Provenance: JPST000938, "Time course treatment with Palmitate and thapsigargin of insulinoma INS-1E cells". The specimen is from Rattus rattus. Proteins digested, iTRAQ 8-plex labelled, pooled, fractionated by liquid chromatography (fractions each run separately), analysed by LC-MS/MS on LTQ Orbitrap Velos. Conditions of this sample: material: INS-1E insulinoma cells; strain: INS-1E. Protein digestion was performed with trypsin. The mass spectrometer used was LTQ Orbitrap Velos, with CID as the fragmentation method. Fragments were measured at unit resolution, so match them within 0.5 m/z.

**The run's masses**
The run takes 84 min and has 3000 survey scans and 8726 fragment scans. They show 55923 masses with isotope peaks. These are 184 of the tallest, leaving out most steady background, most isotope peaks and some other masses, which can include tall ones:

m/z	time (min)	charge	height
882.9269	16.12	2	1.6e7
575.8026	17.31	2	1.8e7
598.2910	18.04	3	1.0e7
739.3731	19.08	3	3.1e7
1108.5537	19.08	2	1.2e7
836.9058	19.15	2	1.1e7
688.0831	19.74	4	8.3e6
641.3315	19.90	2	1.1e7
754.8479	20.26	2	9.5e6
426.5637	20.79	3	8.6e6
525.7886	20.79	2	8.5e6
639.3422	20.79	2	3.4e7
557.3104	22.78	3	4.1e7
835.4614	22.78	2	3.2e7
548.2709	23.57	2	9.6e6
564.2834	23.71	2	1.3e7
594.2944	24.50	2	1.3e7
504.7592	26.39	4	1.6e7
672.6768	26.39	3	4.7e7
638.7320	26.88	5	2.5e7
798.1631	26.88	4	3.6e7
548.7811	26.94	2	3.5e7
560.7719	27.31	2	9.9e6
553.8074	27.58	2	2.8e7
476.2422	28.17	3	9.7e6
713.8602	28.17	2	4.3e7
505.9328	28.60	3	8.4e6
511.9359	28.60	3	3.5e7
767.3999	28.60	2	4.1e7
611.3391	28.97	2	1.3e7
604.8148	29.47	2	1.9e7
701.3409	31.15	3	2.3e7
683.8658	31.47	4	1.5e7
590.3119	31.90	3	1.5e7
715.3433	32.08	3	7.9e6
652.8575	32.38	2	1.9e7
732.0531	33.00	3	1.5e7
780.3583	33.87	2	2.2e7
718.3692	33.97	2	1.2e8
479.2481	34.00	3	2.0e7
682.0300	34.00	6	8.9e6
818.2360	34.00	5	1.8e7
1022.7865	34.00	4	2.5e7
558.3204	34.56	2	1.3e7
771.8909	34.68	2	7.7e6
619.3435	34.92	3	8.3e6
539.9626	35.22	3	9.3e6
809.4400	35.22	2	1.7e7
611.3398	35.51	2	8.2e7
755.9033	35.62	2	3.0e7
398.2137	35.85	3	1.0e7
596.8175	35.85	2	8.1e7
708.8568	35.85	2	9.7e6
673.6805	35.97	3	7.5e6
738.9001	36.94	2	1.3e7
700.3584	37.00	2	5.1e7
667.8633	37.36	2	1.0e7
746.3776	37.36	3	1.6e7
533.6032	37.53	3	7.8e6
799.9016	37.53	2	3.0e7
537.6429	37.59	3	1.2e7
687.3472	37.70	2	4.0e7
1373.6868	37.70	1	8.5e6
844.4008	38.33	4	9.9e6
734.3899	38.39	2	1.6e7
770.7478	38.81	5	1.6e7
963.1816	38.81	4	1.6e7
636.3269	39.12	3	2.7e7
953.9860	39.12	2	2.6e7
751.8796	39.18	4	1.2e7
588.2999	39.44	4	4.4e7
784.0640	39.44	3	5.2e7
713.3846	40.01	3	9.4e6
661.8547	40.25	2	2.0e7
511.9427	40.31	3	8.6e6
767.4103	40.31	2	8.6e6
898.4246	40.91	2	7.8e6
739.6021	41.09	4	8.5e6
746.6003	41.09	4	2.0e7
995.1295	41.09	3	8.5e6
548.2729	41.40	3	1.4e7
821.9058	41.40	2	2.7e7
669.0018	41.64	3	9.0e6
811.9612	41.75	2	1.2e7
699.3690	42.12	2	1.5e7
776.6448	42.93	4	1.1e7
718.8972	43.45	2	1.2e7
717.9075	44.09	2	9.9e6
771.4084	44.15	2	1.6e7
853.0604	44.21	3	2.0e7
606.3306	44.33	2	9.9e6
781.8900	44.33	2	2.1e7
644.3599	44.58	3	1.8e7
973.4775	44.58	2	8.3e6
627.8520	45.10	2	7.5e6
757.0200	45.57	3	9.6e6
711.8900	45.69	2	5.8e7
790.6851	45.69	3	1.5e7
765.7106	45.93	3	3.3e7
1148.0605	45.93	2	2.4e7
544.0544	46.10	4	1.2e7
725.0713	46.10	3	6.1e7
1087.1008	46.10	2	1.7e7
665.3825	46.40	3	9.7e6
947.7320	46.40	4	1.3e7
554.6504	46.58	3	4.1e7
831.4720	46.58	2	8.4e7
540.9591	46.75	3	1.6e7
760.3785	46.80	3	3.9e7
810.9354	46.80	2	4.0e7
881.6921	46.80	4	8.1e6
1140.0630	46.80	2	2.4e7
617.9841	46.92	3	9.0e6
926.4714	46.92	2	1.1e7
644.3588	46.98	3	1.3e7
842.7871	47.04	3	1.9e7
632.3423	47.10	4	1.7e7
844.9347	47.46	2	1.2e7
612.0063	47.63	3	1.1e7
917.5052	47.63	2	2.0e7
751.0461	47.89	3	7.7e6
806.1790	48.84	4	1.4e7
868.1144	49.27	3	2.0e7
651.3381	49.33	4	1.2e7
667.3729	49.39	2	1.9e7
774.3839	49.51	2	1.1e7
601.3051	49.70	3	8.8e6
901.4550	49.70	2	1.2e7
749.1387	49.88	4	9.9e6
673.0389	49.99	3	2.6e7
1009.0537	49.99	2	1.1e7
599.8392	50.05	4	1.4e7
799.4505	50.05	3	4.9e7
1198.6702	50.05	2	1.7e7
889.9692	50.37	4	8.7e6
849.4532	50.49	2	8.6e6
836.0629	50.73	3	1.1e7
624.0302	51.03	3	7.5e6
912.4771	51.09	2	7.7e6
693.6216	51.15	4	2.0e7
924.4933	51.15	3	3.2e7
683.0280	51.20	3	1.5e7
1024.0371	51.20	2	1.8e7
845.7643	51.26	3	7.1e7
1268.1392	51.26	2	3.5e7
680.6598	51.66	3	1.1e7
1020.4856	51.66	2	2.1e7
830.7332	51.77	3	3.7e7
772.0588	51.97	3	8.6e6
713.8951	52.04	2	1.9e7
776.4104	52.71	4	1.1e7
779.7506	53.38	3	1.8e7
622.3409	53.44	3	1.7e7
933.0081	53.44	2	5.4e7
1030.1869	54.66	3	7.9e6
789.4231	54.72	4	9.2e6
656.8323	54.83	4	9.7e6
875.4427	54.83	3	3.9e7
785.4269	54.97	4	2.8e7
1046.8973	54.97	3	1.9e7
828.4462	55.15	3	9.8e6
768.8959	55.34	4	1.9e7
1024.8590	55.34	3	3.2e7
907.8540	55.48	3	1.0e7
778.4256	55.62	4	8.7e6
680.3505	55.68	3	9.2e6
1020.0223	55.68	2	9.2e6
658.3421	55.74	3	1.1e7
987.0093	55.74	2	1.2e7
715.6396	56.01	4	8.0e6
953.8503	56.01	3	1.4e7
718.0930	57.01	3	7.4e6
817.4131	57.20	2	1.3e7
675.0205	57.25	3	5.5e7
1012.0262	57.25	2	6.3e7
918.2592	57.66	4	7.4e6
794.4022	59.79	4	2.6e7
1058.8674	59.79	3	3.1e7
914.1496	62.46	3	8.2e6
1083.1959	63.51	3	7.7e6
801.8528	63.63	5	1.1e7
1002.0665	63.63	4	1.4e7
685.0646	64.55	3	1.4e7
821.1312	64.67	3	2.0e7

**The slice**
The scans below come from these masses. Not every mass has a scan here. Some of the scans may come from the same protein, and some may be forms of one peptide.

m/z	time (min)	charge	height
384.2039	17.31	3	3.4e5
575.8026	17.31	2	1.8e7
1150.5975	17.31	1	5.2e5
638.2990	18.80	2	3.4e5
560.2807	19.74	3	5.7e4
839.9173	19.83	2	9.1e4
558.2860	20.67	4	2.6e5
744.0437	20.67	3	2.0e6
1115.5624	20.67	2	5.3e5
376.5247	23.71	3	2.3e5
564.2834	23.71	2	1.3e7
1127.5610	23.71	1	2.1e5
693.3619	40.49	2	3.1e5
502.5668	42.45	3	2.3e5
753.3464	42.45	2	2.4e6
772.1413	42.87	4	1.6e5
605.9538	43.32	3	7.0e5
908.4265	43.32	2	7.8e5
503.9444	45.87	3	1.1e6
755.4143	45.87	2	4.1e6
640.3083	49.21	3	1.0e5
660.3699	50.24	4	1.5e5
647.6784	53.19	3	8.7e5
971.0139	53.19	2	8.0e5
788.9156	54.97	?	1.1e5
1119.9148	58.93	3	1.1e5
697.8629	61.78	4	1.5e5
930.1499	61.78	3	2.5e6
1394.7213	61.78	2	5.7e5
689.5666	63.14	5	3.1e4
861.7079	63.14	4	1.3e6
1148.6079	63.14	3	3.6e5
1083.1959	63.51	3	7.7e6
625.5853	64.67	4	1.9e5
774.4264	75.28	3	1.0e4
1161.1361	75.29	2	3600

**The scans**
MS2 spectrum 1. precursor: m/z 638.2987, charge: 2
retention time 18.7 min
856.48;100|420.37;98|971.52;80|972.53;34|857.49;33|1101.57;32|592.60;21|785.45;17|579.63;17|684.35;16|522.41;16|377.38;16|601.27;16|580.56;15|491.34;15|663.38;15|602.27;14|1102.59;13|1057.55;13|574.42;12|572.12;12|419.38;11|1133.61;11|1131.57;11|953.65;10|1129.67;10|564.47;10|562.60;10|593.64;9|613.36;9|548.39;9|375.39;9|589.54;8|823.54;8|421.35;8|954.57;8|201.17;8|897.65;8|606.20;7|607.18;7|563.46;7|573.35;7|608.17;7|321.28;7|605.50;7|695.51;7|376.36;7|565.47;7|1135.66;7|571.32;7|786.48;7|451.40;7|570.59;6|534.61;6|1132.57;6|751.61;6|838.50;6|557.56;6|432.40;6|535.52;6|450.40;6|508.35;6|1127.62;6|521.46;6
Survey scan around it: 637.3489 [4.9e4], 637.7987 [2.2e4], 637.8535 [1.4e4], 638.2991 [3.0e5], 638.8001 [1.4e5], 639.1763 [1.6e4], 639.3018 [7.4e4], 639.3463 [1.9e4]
Possible sequences:
1) (itraq8)-DATAC(cam)YDR (0.99)
From: Serine/threonine-protein kinase ATR (Atr, D3Z822, Rattus norvegicus)
Peaks accounted for: 613.36: y4, 684.35: y5, 785.45: y6, 856.48: y7, 420.37: b1, 491.34: b2, 663.38: b4, 823.54: b5, 1101.57: b7, 838.50: y7-H2O, 574.42: b3-H2O, 564.47: a3, 421.35: b1 M+1, 786.48: y6 M+1, 857.49: y7 M+1, 1102.59: b7 M+1

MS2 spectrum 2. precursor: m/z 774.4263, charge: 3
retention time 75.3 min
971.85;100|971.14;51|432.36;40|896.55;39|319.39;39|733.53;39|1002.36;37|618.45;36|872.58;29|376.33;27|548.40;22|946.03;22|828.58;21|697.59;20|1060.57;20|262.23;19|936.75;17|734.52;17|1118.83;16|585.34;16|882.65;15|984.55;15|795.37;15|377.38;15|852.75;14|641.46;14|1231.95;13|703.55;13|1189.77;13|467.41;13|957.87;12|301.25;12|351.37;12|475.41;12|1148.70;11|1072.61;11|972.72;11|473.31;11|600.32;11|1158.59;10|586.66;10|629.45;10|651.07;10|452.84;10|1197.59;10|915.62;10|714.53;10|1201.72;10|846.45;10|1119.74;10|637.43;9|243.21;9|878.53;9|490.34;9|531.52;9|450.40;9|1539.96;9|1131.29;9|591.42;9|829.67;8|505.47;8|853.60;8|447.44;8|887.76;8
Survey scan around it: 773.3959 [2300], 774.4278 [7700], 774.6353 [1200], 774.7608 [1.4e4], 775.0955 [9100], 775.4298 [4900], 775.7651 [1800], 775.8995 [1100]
Possible sequences:
1) (itraq8)-ANTPALVFLDEIDSVLGSR (0.99)
From: ATPase family gene 2 protein homolog B (Afg2b, D4A2B7, Rattus norvegicus)
Peaks accounted for: 262.23: y2, 319.39: y3, 432.36: y4, 531.52: y5, 618.45: y6, 733.53: y7, 846.45: y8, 376.33: b1, 490.34: b2, 591.42: b3, 872.58: b6, 971.85: b7, 1118.83: b8, 1231.95: b9, 795.37: b12²⁺, 852.75: b13²⁺, 1002.36: b16²⁺, 301.25: y3-H2O, 828.58: y8-H2O, 1072.61: y10-H2O, 473.31: b2-NH3, 887.76: b14-NH3²⁺, 936.75: b15-H2O²⁺, 734.52: y7 M+1, 829.67: y8-H2O M+1, 972.72: b7 M+1, 1119.74: b8 M+1

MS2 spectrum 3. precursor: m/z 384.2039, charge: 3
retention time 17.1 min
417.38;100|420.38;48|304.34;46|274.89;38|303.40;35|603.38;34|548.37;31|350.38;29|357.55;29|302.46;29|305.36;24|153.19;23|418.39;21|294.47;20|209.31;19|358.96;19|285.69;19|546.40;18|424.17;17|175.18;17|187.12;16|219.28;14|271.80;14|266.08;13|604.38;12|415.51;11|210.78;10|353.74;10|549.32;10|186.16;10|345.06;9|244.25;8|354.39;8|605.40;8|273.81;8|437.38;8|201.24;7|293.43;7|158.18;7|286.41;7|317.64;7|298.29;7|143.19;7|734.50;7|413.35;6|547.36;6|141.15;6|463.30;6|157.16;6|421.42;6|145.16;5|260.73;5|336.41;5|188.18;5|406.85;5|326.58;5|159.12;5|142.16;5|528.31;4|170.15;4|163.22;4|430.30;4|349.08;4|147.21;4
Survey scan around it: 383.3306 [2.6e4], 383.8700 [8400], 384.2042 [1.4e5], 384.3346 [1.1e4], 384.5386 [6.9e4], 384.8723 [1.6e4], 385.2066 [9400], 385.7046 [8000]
Possible sequences:
1) (itraq8)-DQGELER (0.99)
From: Myosin-9 (Myh9, Q62812, Rattus norvegicus)
Peaks accounted for: 175.18: y1, 304.34: y2, 417.38: y3, 209.31: y3²⁺, 546.40: y4, 273.81: y4²⁺, 603.38: y5, 302.46: y5²⁺, 420.38: b1, 548.37: b2, 274.89: b2²⁺, 303.40: b3²⁺, 734.50: b4, 157.16: y1-H2O, 158.18: y1-NH3, 358.96: b4-H2O²⁺, 415.51: b5-H2O²⁺, 418.39: y3 M+1, 421.42: b1 M+1, 547.36: y4 M+1, 549.32: b2 M+1, 604.38: y5 M+1

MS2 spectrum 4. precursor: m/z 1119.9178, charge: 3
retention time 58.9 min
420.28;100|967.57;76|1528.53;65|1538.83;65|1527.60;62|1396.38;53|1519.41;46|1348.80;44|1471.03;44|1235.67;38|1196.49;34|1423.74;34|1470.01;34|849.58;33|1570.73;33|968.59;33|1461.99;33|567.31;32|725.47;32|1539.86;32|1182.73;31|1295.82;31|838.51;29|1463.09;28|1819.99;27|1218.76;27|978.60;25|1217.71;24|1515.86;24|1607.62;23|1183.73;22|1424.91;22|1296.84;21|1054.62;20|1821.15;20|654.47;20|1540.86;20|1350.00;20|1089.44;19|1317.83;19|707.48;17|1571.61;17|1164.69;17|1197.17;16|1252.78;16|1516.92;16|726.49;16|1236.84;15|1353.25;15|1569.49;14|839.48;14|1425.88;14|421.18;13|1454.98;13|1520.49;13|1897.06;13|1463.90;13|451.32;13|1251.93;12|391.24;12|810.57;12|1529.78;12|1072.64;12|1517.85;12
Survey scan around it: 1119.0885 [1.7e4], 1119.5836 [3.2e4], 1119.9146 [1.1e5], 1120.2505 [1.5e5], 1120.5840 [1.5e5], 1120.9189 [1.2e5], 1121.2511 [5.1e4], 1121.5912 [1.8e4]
Possible sequences:
1) (itraq8)-DFSALESQLQDTQELLQEENRQK(itraq8) (0.99)
From: Myosin-9 (Myh9, Q62812, Rattus norvegicus)
Peaks accounted for: 451.32: y1, 849.58: y4, 978.60: y5, 1235.67: y7, 1348.80: y8, 1461.99: y9, 1819.99: y12, 1196.49: y17²⁺, 1396.38: y21²⁺, 1470.01: y22²⁺, 420.28: b1, 567.31: b2, 654.47: b3, 725.47: b4, 838.51: b5, 967.57: b6, 1054.62: b7, 1182.73: b8, 1295.82: b9, 1423.74: b10, 1538.83: b11, 1897.06: b14, 1217.71: y7-H2O, 1218.76: y7-NH3, 1251.93: y18-H2O²⁺, 707.48: b4-H2O, 1164.69: b8-H2O, 421.18: b1 M+1, 726.49: b4 M+1, 839.48: b5 M+1, 968.59: b6 M+1, 1183.73: b8 M+1, 1236.84: y7 M+1, 1296.84: b9 M+1, 1350.00: y8 M+1, 1424.91: b10 M+1, 1463.09: y9 M+1, 1539.86: b11 M+1, 1821.15: y12 M+1

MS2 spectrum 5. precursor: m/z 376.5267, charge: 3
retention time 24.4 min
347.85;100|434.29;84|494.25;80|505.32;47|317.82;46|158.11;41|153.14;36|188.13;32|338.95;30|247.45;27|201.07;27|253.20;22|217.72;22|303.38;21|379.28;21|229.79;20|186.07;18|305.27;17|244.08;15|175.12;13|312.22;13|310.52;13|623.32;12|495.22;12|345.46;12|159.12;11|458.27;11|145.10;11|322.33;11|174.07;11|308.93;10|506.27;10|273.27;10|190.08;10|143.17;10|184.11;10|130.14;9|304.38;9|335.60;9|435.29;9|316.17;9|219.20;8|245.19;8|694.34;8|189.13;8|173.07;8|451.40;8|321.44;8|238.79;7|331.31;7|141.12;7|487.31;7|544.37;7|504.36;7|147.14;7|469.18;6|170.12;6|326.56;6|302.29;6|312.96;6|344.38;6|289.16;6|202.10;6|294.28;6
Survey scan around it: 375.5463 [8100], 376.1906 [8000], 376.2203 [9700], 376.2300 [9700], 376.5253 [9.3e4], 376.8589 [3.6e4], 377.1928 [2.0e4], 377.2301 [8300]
Possible sequences:
1) (itraq8)-EAEDGFR (0.99)
From: Protein kinase C and casein kinase substrate in neurons protein 1 (Pacsin1, Q9Z0W5, Rattus norvegicus) (or a close relative)
Peaks accounted for: 175.12: y1, 322.33: y2, 379.28: y3, 494.25: y4, 623.32: y5, 312.22: y5²⁺, 694.34: y6, 347.85: y6²⁺, 434.29: b1, 505.32: b2, 317.82: b3²⁺, 158.11: y1-NH3, 238.79: y4-H2O²⁺, 487.31: b2-H2O, 435.29: b1 M+1, 495.22: y4 M+1, 506.27: b2 M+1

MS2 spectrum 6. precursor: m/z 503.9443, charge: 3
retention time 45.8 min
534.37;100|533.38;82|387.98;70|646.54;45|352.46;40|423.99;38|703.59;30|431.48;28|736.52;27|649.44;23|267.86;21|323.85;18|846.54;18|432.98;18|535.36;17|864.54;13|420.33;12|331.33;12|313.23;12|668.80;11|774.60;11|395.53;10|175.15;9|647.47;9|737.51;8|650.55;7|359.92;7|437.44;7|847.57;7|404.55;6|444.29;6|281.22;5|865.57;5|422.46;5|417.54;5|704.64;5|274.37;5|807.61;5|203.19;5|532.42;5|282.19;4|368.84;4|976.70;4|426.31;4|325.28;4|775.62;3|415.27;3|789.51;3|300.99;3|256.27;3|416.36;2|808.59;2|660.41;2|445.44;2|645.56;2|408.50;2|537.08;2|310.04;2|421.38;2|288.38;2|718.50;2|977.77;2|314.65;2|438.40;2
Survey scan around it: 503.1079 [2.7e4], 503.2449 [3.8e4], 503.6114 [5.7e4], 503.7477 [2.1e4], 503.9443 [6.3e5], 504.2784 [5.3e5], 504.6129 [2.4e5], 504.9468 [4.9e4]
Possible sequences:
1) (itraq8)-DILGASDPYVR (0.99)
From: E3 ubiquitin-protein ligase NEDD4 (Nedd4, Q62940, Rattus norvegicus)
Peaks accounted for: 175.15: y1, 274.37: y2, 437.44: y3, 534.37: y4, 267.86: y4²⁺, 649.44: y5, 325.28: y5²⁺, 736.52: y6, 368.84: y6²⁺, 807.61: y7, 404.55: y7²⁺, 864.54: y8, 432.98: y8²⁺, 420.33: b1, 533.38: b2, 646.54: b3, 323.85: b3²⁺, 703.59: b4, 352.46: b4²⁺, 774.60: b5, 387.98: b5²⁺, 431.48: b6²⁺, 976.70: b7, 668.80: b10²⁺, 256.27: y2-H2O, 789.51: y7-H2O, 395.53: y7-H2O²⁺, 846.54: y8-H2O, 423.99: y8-H2O²⁺, 422.46: b6-H2O²⁺, 421.38: b1 M+1, 438.40: y3 M+1, 535.36: y4 M+1, 647.47: b3 M+1, 650.55: y5 M+1, 704.64: b4 M+1, 737.51: y6 M+1, 775.62: b5 M+1, 808.59: y7 M+1, 847.57: y8-H2O M+1, 865.57: y8 M+1, 977.77: b7 M+1

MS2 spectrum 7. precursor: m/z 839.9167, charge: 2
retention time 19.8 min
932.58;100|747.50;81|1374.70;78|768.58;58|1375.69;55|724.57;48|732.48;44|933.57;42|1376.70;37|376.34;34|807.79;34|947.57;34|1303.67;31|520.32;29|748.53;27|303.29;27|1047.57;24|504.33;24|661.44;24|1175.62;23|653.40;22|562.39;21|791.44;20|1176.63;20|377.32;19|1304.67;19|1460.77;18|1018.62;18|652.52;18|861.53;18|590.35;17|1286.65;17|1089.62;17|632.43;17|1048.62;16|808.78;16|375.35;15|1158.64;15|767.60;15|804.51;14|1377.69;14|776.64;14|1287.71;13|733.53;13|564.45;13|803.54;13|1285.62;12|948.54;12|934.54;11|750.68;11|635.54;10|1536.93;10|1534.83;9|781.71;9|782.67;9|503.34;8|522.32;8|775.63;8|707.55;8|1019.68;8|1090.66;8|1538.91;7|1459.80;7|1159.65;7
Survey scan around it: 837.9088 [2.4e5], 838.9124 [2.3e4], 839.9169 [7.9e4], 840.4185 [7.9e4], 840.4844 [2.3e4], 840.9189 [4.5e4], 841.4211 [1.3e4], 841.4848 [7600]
Possible sequences:
1) (itraq8)-AQQDAEAASAEQR (0.99)
From: Mastermind-like transcriptional coactivator 3 (Maml3, A0A8I6ABZ3, Rattus norvegicus)
Peaks accounted for: 303.29: y2, 503.34: y4, 590.35: y5, 661.44: y6, 732.48: y7, 861.53: y8, 932.58: y9, 1047.57: y10, 1175.62: y11, 1303.67: y12, 652.52: y12²⁺, 376.34: b1, 504.33: b2, 632.43: b3, 747.50: b4, 947.57: b6, 1018.62: b7, 1089.62: b8, 1285.62: y12-H2O, 1286.65: y12-NH3, 1158.64: b9-H2O or y11-NH3, 733.53: y7 M+1, 748.53: b4 M+1, 933.57: y9 M+1, 948.54: b6 M+1, 1019.68: b7 M+1, 1048.62: y10 M+1, 1090.66: b8 M+1, 1287.71: y12-NH3 M+1, 1304.67: y12 M+1

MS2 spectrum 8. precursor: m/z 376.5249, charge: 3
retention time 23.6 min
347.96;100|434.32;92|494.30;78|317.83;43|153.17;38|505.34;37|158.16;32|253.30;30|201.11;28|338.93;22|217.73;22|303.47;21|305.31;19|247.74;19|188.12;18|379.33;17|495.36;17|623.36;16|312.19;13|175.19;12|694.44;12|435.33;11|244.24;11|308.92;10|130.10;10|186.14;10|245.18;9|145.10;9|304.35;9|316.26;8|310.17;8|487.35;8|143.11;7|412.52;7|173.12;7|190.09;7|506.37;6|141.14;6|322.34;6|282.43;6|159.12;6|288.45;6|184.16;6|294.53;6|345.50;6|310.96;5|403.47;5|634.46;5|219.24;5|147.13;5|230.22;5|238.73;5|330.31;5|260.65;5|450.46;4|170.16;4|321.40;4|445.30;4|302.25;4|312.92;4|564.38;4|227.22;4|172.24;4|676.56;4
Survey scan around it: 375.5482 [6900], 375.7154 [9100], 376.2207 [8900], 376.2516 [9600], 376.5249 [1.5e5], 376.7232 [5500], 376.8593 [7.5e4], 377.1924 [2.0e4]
Same precursor as scan 5. Recurring here: that scan's y1, y2, y3, y4, y5, y5²⁺, y6 and y6²⁺.
Possible sequences:
1) (itraq8)-EAEDGFR (0.99)
From: Protein kinase C and casein kinase substrate in neurons protein 1 (Pacsin1, Q9Z0W5, Rattus norvegicus) (or a close relative)
Peaks accounted for: 175.19: y1, 322.34: y2, 379.33: y3, 494.30: y4, 247.74: y4²⁺, 623.36: y5, 312.19: y5²⁺, 694.44: y6, 347.96: y6²⁺, 434.32: b1, 505.34: b2, 634.46: b3, 317.83: b3²⁺, 158.16: y1-NH3, 487.35: b2-H2O, 435.33: b1 M+1, 495.36: y4 M+1, 506.37: b2 M+1

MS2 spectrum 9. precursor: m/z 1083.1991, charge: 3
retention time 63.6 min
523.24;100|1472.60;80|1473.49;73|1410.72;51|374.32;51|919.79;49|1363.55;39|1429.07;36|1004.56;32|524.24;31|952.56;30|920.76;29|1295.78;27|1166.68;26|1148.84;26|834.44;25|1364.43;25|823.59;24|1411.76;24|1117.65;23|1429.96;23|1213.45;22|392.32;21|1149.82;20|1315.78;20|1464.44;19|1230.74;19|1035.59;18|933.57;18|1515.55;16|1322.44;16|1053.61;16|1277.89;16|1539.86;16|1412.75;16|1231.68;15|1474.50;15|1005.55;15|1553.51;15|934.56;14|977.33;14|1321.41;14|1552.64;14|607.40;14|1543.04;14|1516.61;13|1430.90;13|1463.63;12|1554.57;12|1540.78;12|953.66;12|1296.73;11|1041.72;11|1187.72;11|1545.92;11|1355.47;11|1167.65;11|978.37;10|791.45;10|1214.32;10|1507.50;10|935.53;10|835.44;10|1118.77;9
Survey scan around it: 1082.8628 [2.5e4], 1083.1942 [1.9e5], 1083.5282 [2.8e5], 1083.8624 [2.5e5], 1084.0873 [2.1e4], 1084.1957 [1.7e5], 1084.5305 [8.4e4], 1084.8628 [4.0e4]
Possible sequences:
1) (itraq8)-STNSEETIEDEFNTVLLAVGRDSC(cam)TR (0.90)
From: Thioredoxin reductase 1, cytoplasmic (Txnrd1, O89049, Rattus norvegicus)
Peaks accounted for: 523.24: y4, 919.79: y16²⁺, 977.33: y17²⁺, 1041.72: y18²⁺, 1148.84: y20²⁺, 1213.45: y21²⁺, 1277.89: y22²⁺, 1321.41: y23²⁺, 1429.07: y25²⁺, 392.32: b1, 607.40: b3, 823.59: b5, 952.56: b6, 1053.61: b7, 1166.68: b8, 1295.78: b9, 1410.72: b10, 1539.86: b11, 1363.55: b22²⁺, 834.44: y7-NH3, 1004.56: y9-NH3, 1117.65: y10-NH3, 1230.74: y11-NH3, 1035.59: b7-H2O, 524.24: y4 M+1, 835.44: y7-NH3 M+1, 953.66: b6 M+1, 1005.55: y9-NH3 M+1, 1118.77: y10-NH3 M+1, 1167.65: b8 M+1, 1231.68: y11-NH3 M+1, 1296.73: b9 M+1, 1411.76: b10 M+1, 1540.78: b11 M+1

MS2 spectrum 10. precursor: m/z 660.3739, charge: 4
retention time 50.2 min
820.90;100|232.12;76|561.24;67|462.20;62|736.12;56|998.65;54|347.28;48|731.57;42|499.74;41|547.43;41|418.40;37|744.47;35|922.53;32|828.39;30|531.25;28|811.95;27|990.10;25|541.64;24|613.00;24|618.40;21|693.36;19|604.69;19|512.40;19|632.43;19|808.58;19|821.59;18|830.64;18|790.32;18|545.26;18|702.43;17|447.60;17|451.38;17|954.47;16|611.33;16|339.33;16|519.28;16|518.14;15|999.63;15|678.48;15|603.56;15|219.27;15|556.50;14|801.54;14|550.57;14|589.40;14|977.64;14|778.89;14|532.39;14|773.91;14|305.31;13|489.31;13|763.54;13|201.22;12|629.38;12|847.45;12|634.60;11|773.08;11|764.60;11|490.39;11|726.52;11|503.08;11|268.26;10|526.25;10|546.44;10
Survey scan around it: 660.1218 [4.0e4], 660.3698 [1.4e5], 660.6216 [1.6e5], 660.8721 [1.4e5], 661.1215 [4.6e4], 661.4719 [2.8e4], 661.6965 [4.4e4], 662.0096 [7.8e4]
Possible sequences:
1) (itraq8)-LLFDETQGK(itraq8)PAVAVVDN(deam)GR (0.99)
From: Structural maintenance of chromosomes flexible hinge domain containing 1 (Smchd1, A0A8I6GAU4, Rattus norvegicus)
Peaks accounted for: 232.12: y2, 347.28: y3, 462.20: y4, 561.24: y5, 731.57: y7, 830.64: y8, 451.38: y9²⁺, 998.65: y10, 499.74: y10²⁺, 744.47: y12²⁺, 808.58: y13²⁺, 418.40: b1, 531.25: b2, 678.48: b3, 922.53: b5, 820.90: b9²⁺, 954.47: b12²⁺, 990.10: b13²⁺, 999.63: y10 M+1

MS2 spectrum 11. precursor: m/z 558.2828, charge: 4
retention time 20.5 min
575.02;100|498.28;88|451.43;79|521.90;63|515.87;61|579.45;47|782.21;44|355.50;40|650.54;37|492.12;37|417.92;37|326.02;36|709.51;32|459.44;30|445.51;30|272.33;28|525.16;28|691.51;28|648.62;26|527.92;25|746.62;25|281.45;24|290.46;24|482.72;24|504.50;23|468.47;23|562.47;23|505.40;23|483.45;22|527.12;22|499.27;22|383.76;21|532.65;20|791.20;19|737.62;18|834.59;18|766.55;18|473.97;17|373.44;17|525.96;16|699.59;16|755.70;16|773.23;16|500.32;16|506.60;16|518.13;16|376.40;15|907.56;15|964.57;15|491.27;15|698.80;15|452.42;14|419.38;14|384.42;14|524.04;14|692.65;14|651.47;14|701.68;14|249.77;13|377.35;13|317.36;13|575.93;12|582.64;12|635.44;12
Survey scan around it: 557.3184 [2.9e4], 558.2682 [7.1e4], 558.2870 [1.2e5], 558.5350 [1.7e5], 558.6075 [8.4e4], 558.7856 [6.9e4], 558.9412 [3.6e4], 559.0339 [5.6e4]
Possible sequences:
1) (itraq8)-NTDQATM(ox)PDNTAAQK(itraq8) (0.99)
From: Myosin heavy chain 14 (Myh14, A0A8I6A9A3, Rattus norvegicus)
Peaks accounted for: 451.43: y1, 579.45: y2, 290.46: y2²⁺, 650.54: y3, 326.02: y3²⁺, 575.02: y8²⁺, 648.62: y9²⁺, 419.38: b1, 635.44: b3, 834.59: b5, 755.70: b11²⁺, 791.20: b12²⁺, 562.47: y2-NH3, 782.21: b12-H2O²⁺, 452.42: y1 M+1, 651.47: y3 M+1

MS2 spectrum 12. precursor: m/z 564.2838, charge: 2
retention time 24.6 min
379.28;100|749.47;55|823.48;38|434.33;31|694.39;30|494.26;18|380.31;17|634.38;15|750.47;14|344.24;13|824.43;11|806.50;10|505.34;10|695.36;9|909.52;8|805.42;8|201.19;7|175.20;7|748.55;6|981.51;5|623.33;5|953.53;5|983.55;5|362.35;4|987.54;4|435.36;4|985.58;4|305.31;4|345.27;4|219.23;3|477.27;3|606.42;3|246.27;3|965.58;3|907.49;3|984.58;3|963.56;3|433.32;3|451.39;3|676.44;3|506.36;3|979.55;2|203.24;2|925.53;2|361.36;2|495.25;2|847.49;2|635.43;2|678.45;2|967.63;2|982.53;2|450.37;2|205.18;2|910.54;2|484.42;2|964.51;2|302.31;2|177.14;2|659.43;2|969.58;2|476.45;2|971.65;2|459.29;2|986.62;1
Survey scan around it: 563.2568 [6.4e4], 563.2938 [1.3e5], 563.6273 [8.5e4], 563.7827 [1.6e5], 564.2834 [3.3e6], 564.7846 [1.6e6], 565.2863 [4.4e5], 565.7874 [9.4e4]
Same neutral mass as scan 8, in a different charge state. Recurring here: scan 8's b1, b2, b3, y1, y3, y4, y5 and y6.
Possible sequences:
1) (itraq8)-EAEDGFR (0.98)
From: Protein kinase C and casein kinase substrate in neurons protein 1 (Pacsin1, Q9Z0W5, Rattus norvegicus) (or a close relative)
Peaks accounted for: 175.20: y1, 379.28: y3, 494.26: y4, 623.33: y5, 694.39: y6, 434.33: b1, 505.34: b2, 634.38: b3, 749.47: b4, 806.50: b5, 953.53: b6, 305.31: y2-NH3, 361.36: y3-H2O, 362.35: y3-NH3, 676.44: y6-H2O, 925.53: a6, 380.31: y3 M+1, 435.36: b1 M+1, 495.25: y4 M+1, 506.36: b2 M+1, 635.43: b3 M+1, 695.36: y6 M+1, 750.47: b4 M+1

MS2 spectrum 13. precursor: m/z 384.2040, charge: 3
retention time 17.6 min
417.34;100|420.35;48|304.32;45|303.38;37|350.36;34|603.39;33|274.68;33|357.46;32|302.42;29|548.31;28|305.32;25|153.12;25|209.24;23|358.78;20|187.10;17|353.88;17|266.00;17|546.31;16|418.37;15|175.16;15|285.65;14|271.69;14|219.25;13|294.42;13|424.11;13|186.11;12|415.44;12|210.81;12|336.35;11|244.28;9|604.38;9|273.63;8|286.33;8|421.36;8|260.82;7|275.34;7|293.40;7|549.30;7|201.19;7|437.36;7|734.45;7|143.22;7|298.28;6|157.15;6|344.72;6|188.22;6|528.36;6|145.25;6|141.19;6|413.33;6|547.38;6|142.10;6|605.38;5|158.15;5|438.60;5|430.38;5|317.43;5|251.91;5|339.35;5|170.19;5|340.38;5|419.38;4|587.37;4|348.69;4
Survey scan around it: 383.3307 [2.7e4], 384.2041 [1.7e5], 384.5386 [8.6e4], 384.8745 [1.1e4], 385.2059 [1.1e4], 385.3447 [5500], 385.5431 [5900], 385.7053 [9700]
Same precursor as scan 3 and at about the same time. Recurring here: scan 3's y1, y2, y3, y3²⁺, y4, y4²⁺, y5 and y5²⁺.
Possible sequences:
1) (itraq8)-DQGELER (0.99)
From: Myosin-9 (Myh9, Q62812, Rattus norvegicus)
Peaks accounted for: 175.16: y1, 304.32: y2, 417.34: y3, 209.24: y3²⁺, 546.31: y4, 273.63: y4²⁺, 603.39: y5, 302.42: y5²⁺, 420.35: b1, 210.81: b1²⁺, 548.31: b2, 274.68: b2²⁺, 303.38: b3²⁺, 734.45: b4, 157.15: y1-H2O, 528.36: y4-H2O, 587.37: b3-H2O, 358.78: b4-H2O²⁺, 415.44: b5-H2O²⁺, 418.37: y3 M+1, 421.36: b1 M+1, 547.38: y4 M+1, 549.30: b2 M+1, 604.38: y5 M+1

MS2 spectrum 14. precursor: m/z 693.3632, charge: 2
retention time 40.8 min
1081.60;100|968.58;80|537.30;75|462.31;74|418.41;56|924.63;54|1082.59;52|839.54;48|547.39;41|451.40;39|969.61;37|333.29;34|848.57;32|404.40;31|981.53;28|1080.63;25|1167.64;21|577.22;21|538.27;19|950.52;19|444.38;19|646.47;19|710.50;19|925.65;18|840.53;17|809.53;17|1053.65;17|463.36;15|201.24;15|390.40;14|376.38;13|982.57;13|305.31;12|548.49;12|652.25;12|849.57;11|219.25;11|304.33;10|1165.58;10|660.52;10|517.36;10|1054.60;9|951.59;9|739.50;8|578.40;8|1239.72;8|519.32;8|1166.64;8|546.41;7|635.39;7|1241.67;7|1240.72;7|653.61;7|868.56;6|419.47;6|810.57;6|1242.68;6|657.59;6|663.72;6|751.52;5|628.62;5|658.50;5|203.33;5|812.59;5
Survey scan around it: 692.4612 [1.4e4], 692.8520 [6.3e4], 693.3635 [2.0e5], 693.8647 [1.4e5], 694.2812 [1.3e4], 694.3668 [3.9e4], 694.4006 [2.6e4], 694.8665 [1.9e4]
Possible sequences:
1) (itraq8)-IEYVDETGR (0.99)
From: U4/U6.U5 tri-snRNP-associated protein 1 (Sart1, Q5XIW8, Rattus norvegicus)
Peaks accounted for: 333.29: y3, 462.31: y4, 577.22: y5, 839.54: y7, 968.58: y8, 418.41: b1, 547.39: b2, 710.50: b3, 809.53: b4, 924.63: b5, 1053.65: b6, 444.38: y4-H2O, 950.52: y8-H2O, 390.40: a1, 519.32: a2, 419.47: b1 M+1, 463.36: y4 M+1, 548.49: b2 M+1, 578.40: y5 M+1, 810.57: b4 M+1, 840.53: y7 M+1, 925.65: b5 M+1, 951.59: y8-H2O M+1, 969.61: y8 M+1, 1054.60: b6 M+1

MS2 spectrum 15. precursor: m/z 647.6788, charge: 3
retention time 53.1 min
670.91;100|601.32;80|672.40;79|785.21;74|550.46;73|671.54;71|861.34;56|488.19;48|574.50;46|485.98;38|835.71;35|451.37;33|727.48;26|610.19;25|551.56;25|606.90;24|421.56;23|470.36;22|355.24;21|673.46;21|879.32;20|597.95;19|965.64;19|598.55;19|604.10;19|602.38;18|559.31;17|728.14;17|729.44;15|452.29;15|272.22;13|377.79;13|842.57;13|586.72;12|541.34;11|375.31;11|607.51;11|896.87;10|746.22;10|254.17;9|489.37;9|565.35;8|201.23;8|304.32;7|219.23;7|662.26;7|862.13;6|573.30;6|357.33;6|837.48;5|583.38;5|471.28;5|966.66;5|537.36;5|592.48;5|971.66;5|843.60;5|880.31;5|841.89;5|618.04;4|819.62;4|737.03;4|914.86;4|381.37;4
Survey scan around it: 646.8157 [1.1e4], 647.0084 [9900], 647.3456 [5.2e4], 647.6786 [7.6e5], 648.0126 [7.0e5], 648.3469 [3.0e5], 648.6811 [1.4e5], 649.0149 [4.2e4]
Possible sequences:
1) (ac)-AASTDIAGLEESFRK(itraq8) (0.99)
From: Tubulin polymerization-promoting protein family member 3 (Tppp3, Q5PPN5, Rattus norvegicus)
Peaks accounted for: 451.37: y1, 607.51: y2, 304.32: y2²⁺, 377.79: y3²⁺, 606.90: y7²⁺, 670.91: y9²⁺, 727.48: y10²⁺, 785.21: y11²⁺, 835.71: y12²⁺, 879.32: y13²⁺, 586.72: y13³⁺, 914.86: y14²⁺, 610.19: y14³⁺, 272.22: b3, 488.19: b5, 601.32: b6, 672.40: b7, 729.44: b8, 842.57: b9, 971.66: b10, 746.22: b14²⁺, 254.17: b3-H2O, 355.24: b4-H2O, 583.38: b6-H2O, 737.03: b14-H2O²⁺, 573.30: a6, 421.56: y4²⁺ or b9²⁺, 550.46: y6²⁺ or b11²⁺, 489.37: b5 M+1, 602.38: b6 M+1, 673.46: b7 M+1, 843.60: b9 M+1

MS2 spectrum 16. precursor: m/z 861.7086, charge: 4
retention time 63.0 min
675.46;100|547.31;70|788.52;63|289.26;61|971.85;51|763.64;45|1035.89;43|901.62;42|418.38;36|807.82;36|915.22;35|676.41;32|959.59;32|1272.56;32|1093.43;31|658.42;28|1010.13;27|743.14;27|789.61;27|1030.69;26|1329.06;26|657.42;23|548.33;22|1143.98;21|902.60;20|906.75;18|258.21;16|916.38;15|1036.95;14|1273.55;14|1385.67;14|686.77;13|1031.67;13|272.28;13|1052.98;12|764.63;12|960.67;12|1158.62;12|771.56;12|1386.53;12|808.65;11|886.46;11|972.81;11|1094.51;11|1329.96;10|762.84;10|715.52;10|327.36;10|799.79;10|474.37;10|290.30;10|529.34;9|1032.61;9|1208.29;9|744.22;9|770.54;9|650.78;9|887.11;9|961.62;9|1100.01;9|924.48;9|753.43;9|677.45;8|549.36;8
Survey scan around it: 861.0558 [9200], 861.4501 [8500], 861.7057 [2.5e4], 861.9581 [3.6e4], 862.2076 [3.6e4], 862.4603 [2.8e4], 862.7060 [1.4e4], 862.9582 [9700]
Possible sequences:
1) (itraq8)-LTK(itraq8)DFSALESQLQDTQELLQEENR (0.99)
From: Myosin-9 (Myh9, Q62812, Rattus norvegicus)
Peaks accounted for: 289.26: y2, 547.31: y4, 675.46: y5, 788.52: y6, 901.62: y7, 1030.69: y8, 1158.62: y9, 686.77: b7²⁺, 807.82: b9²⁺, 915.22: b11²⁺, 971.85: b12²⁺, 1035.89: b13²⁺, 1093.43: b14²⁺, 1143.98: b15²⁺, 1272.56: b17²⁺, 1329.06: b18²⁺, 1385.67: b19²⁺, 272.28: y2-NH3, 529.34: y4-H2O, 657.42: y5-H2O, 658.42: y5-NH3, 770.54: y6-H2O, 418.38: b1 or y3, 743.14: b8²⁺ or y12-H2O²⁺, 548.33: y4 M+1, 676.41: y5 M+1, 789.61: y6 M+1, 902.60: y7 M+1, 1031.67: y8 M+1

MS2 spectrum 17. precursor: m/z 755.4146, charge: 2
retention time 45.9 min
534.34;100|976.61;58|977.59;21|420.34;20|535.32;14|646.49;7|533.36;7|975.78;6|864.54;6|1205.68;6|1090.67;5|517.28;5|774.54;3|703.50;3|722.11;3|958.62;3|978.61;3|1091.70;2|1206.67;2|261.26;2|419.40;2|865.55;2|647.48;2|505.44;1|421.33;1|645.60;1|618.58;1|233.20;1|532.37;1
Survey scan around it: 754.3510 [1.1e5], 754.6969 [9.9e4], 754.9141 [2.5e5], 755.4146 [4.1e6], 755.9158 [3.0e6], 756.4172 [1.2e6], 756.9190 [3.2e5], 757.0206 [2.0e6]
The same neutral mass as scan 6, in a different charge state and at about the same time. Recurring here: that scan's b1, b2, b3, b4, b5, b7, y4 and y8.
Possible sequences:
1) (itraq8)-DILGASDPYVR (0.99)
From: E3 ubiquitin-protein ligase NEDD4 (Nedd4, Q62940, Rattus norvegicus)
Peaks accounted for: 534.34: y4, 864.54: y8, 977.59: y9, 1090.67: y10, 420.34: b1, 533.36: b2, 646.49: b3, 703.50: b4, 774.54: b5, 976.61: b7, 419.40: y3-H2O, 517.28: y4-NH3, 958.62: b7-H2O, 505.44: a2, 618.58: a3, 421.33: b1 M+1, 535.32: y4 M+1, 647.48: b3 M+1, 865.55: y8 M+1, 978.61: y9 M+1, 1091.70: y10 M+1

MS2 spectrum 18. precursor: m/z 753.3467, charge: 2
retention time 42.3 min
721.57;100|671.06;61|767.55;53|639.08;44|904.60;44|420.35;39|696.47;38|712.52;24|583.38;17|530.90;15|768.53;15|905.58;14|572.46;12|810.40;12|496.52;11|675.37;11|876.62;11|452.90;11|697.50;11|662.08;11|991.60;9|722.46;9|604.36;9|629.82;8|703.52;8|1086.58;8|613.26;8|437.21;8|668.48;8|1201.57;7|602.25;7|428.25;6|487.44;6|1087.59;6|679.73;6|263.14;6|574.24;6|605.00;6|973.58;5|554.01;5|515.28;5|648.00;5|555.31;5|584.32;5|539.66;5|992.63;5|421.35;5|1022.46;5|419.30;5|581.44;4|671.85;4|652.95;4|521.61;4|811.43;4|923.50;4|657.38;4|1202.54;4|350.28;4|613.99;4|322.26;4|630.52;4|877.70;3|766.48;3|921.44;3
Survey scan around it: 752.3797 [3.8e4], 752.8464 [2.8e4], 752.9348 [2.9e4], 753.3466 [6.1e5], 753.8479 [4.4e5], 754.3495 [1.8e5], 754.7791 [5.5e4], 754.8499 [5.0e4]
Possible sequences:
1) (itraq8)-DYLAHSSM(ox)DF (0.99)
From: Probable ATP-dependent RNA helicase DDX41 (Ddx41, A6KAR2, Rattus norvegicus)
Peaks accounted for: 428.25: y3, 515.28: y4, 602.25: y5, 810.40: y7, 923.50: y8, 1086.58: y9, 420.35: b1, 583.38: b2, 696.47: b3, 767.55: b4, 904.60: b5, 452.90: b5²⁺, 991.60: b6, 496.52: b6²⁺, 671.06: b9²⁺, 263.14: y2-H2O, 973.58: b6-H2O, 555.31: a2, 668.48: a3, 421.35: b1 M+1, 697.50: b3 M+1, 768.53: b4 M+1, 811.43: y7 M+1, 905.58: b5 M+1, 992.63: b6 M+1, 1087.59: y9 M+1

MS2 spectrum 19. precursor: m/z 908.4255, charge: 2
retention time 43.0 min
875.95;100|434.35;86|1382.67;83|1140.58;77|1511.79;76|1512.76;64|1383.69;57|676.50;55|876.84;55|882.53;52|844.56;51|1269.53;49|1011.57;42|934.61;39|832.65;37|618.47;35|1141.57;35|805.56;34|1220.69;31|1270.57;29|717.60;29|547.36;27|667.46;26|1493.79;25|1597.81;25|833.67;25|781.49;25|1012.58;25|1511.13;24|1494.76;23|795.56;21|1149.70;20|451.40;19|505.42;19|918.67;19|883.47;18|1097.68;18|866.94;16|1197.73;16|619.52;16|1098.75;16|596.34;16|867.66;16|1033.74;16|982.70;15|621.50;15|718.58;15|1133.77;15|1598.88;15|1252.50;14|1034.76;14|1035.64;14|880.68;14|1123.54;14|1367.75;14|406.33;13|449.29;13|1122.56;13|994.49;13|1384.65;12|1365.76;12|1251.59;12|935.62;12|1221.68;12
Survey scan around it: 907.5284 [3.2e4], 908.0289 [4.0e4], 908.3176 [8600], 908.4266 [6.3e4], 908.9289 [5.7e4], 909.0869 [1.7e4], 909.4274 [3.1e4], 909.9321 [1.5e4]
Possible sequences:
1) (itraq8)-ELEEETNAFNC(cam)R (0.99)
From: Septin-8 (Septin8, B0BNF1, Rattus norvegicus)
Peaks accounted for: 449.29: y3, 596.34: y4, 667.46: y5, 781.49: y6, 882.53: y7, 1011.57: y8, 1140.58: y9, 1269.53: y10, 1382.67: y11, 434.35: b1, 547.36: b2, 676.50: b3, 805.56: b4, 934.61: b5, 1035.64: b6, 1149.70: b7, 1220.69: b8, 1367.75: b9, 994.49: y8-NH3, 1122.56: y9-H2O, 1123.54: y9-NH3, 1251.59: y10-H2O, 406.33: a1, 883.47: y7 M+1, 935.62: b5 M+1, 1012.58: y8 M+1, 1141.57: y9 M+1, 1221.68: b8 M+1, 1270.57: y10 M+1, 1383.69: y11 M+1

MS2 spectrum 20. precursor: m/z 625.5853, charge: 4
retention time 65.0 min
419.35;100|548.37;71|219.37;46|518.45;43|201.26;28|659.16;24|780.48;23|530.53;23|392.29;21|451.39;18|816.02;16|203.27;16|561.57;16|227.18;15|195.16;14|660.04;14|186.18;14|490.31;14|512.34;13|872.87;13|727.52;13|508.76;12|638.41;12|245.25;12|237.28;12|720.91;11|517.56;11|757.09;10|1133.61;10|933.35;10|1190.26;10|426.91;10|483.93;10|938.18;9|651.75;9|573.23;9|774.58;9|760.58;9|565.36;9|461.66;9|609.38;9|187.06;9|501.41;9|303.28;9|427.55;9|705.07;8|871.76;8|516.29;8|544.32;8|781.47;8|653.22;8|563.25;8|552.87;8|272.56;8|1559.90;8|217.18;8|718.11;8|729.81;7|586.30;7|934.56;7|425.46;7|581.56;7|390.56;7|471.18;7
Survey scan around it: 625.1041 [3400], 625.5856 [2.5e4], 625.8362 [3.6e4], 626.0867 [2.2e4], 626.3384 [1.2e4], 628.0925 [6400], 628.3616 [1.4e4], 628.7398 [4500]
Possible sequences: not identified

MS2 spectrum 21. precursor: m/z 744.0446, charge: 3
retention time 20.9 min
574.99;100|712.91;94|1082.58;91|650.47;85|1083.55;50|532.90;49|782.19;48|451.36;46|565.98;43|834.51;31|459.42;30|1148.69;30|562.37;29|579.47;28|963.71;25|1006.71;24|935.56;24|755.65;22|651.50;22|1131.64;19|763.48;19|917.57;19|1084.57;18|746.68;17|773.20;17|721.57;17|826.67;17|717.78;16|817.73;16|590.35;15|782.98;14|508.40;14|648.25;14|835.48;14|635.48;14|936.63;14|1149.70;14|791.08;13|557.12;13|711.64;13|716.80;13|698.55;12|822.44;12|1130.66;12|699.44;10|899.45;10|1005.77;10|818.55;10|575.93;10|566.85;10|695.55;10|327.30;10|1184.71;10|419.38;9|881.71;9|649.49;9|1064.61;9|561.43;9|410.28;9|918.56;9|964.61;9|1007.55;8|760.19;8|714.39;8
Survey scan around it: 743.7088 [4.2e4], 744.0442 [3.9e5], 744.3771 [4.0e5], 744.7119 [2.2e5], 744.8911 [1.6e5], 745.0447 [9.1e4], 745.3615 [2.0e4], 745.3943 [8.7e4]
Same neutral mass as scan 11, at another charge and at about the same time. The peaks in common include scan 11's b3, b5, b11²⁺, b12²⁺, y1, y2, y3 and y8²⁺.
Possible sequences:
1) (itraq8)-NTDQATM(ox)PDNTAAQK(itraq8) (0.99)
From: Myosin heavy chain 14 (Myh14, A0A8I6A9A3, Rattus norvegicus)
Peaks accounted for: 451.36: y1, 579.47: y2, 650.47: y3, 721.57: y4, 822.44: y5, 936.63: y6, 1148.69: y8, 574.99: y8²⁺, 419.38: b1, 635.48: b3, 763.48: b4, 834.51: b5, 935.56: b6, 1082.58: b7, 590.35: b8²⁺, 755.65: b11²⁺, 791.08: b12²⁺, 826.67: b13²⁺, 561.43: y2-H2O, 562.37: y2-NH3, 1131.64: y8-NH3, 565.98: y8-H2O²⁺, 917.57: b6-H2O, 1064.61: b7-H2O, 532.90: b7-H2O²⁺, 782.19: b12-H2O²⁺, 648.25: y9²⁺ or b9²⁺, 651.50: y3 M+1, 835.48: b5 M+1, 1083.55: b7 M+1, 1149.70: y8 M+1

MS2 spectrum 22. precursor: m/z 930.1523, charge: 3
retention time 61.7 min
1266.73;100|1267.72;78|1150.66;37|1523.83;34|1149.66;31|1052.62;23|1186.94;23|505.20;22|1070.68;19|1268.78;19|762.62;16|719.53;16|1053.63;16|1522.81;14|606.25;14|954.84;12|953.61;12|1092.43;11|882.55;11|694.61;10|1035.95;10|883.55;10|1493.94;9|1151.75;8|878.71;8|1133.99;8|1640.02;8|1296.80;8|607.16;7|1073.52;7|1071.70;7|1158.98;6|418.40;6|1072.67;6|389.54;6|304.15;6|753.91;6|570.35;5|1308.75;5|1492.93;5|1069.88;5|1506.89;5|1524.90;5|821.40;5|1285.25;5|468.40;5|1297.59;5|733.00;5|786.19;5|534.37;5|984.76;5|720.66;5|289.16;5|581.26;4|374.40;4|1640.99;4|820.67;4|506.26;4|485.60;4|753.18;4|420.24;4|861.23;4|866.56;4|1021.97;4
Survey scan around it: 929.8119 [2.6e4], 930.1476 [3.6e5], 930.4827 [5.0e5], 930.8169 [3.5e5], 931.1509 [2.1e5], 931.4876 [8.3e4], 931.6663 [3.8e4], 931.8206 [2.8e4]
Possible sequences:
1) (itraq8)-YILSDSSPVPEFPVAYLTSENR (0.99)
From: Carnitine O-palmitoyltransferase 2, mitochondrial (Cpt2, P18886, Rattus norvegicus)
Peaks accounted for: 289.16: y2, 418.40: y3, 505.20: y4, 606.25: y5, 719.53: y6, 882.55: y7, 953.61: y8, 1052.62: y9, 1149.66: y10, 1296.80: y11, 1522.81: y13, 468.40: b1, 694.61: b3, 1070.68: b7, 1266.73: b9, 1492.93: b11, 1640.02: b12, 820.67: b12²⁺, 1035.95: b16²⁺, 1092.43: b17²⁺, 878.71: b5-H2O, 1150.66: b8-NH3, 506.26: y4 M+1, 607.16: y5 M+1, 720.66: y6 M+1, 1053.63: y9 M+1, 1071.70: b7 M+1, 1151.75: b8-NH3 M+1, 1267.72: b9 M+1, 1640.99: b12 M+1

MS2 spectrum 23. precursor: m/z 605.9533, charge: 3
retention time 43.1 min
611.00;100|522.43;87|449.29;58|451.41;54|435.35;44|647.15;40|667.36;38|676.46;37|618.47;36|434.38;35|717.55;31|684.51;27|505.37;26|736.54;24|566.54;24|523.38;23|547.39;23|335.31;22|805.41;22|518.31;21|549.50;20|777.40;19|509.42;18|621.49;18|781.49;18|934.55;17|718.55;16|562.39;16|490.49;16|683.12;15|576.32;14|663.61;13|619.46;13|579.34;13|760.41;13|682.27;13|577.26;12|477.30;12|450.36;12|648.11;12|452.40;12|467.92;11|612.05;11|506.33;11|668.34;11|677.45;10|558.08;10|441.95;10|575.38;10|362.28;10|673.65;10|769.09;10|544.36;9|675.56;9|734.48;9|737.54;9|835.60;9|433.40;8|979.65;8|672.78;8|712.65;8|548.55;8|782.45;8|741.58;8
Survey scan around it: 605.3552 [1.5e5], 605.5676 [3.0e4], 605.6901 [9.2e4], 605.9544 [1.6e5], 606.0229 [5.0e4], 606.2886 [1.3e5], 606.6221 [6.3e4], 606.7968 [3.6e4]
Same neutral mass as scan 19, in a different charge state and at about the same time. Recurring here: that scan's b1, b2, b3, b4, b5, y3, y5 and y6.
Possible sequences:
1) (itraq8)-ELEEETNAFNC(cam)R (0.99)
From: Septin-8 (Septin8, B0BNF1, Rattus norvegicus)
Peaks accounted for: 335.31: y2, 449.29: y3, 667.36: y5, 781.49: y6, 441.95: y7²⁺, 434.38: b1, 547.39: b2, 676.46: b3, 805.41: b4, 934.55: b5, 518.31: b6²⁺, 575.38: b7²⁺, 611.00: b8²⁺, 684.51: b9²⁺, 741.58: b10²⁺, 579.34: y4-NH3, 450.36: y3 M+1, 548.55: b2 M+1, 668.34: y5 M+1, 677.45: b3 M+1, 782.45: y6 M+1

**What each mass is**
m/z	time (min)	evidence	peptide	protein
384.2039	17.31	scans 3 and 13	(itraq8)-DQGELER	Myh9
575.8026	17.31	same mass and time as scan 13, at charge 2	(itraq8)-DQGELER	Myh9
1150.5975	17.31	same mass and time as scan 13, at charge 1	(itraq8)-DQGELER	Myh9
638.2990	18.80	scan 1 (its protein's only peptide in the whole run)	(itraq8)-DATAC(cam)YDR	Atr (rests on one peptide)
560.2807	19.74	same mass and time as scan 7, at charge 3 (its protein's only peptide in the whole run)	(itraq8)-AQQDAEAASAEQR	Maml3 (rests on one peptide)
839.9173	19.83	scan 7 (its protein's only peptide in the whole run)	(itraq8)-AQQDAEAASAEQR	Maml3 (rests on one peptide)
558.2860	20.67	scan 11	(itraq8)-NTDQATM(ox)PDNTAAQK(itraq8)	Myh14
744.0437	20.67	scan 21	(itraq8)-NTDQATM(ox)PDNTAAQK(itraq8)	Myh14
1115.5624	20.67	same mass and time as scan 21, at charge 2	(itraq8)-NTDQATM(ox)PDNTAAQK(itraq8)	Myh14
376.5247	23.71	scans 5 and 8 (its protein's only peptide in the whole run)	(itraq8)-EAEDGFR	Pacsin1 (or a close relative) (rests on one peptide)
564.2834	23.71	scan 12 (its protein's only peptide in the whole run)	(itraq8)-EAEDGFR	Pacsin1 (or a close relative) (rests on one peptide)
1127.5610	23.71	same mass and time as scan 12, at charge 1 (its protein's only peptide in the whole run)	(itraq8)-EAEDGFR	Pacsin1 (or a close relative) (rests on one peptide)
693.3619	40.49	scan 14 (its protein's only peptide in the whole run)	(itraq8)-IEYVDETGR	Sart1 (rests on one peptide)
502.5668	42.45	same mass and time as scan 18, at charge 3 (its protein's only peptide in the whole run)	(itraq8)-DYLAHSSM(ox)DF	Ddx41 (rests on one peptide)
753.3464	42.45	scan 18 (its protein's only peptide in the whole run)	(itraq8)-DYLAHSSM(ox)DF	Ddx41 (rests on one peptide)
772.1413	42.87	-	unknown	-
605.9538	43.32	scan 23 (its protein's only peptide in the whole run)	(itraq8)-ELEEETNAFNC(cam)R	Septin8 (rests on one peptide)
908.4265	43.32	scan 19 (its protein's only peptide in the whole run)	(itraq8)-ELEEETNAFNC(cam)R	Septin8 (rests on one peptide)
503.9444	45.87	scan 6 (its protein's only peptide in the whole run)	(itraq8)-DILGASDPYVR	Nedd4 (rests on one peptide)
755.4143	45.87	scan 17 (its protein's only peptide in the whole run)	(itraq8)-DILGASDPYVR	Nedd4 (rests on one peptide)
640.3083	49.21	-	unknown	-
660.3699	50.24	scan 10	(itraq8)-LLFDETQGK(itraq8)PAVAVVDN(deam)GR	Smchd1
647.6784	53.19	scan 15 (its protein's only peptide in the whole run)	(ac)-AASTDIAGLEESFRK(itraq8)	Tppp3 (rests on one peptide)
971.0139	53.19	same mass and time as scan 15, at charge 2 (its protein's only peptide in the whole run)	(ac)-AASTDIAGLEESFRK(itraq8)	Tppp3 (rests on one peptide)
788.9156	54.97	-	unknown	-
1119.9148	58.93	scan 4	(itraq8)-DFSALESQLQDTQELLQEENRQK(itraq8)	Myh9
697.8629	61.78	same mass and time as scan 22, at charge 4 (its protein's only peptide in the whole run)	(itraq8)-YILSDSSPVPEFPVAYLTSENR	Cpt2 (rests on one peptide)
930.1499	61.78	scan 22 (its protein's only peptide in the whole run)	(itraq8)-YILSDSSPVPEFPVAYLTSENR	Cpt2 (rests on one peptide)
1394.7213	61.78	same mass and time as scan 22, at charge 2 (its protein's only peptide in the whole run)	(itraq8)-YILSDSSPVPEFPVAYLTSENR	Cpt2 (rests on one peptide)
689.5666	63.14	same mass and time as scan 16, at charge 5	(itraq8)-LTK(itraq8)DFSALESQLQDTQELLQEENR	Myh9
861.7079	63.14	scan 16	(itraq8)-LTK(itraq8)DFSALESQLQDTQELLQEENR	Myh9
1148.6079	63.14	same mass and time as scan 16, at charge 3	(itraq8)-LTK(itraq8)DFSALESQLQDTQELLQEENR	Myh9
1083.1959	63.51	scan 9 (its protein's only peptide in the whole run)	(itraq8)-STNSEETIEDEFNTVLLAVGRDSC(cam)TR	Txnrd1 (rests on one peptide)
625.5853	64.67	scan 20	unknown	-
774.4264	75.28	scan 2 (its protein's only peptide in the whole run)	(itraq8)-ANTPALVFLDEIDSVLGSR	Afg2b (rests on one peptide)
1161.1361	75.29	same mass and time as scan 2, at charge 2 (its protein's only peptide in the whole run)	(itraq8)-ANTPALVFLDEIDSVLGSR	Afg2b (rests on one peptide)

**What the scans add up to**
- Scans 3, 4, 13 and 16: 3 peptides of Myosin-9 (Myh9, Q62812, Rattus norvegicus). These scans cover residues 203-209 and 1299-1324 of its 1961 residues.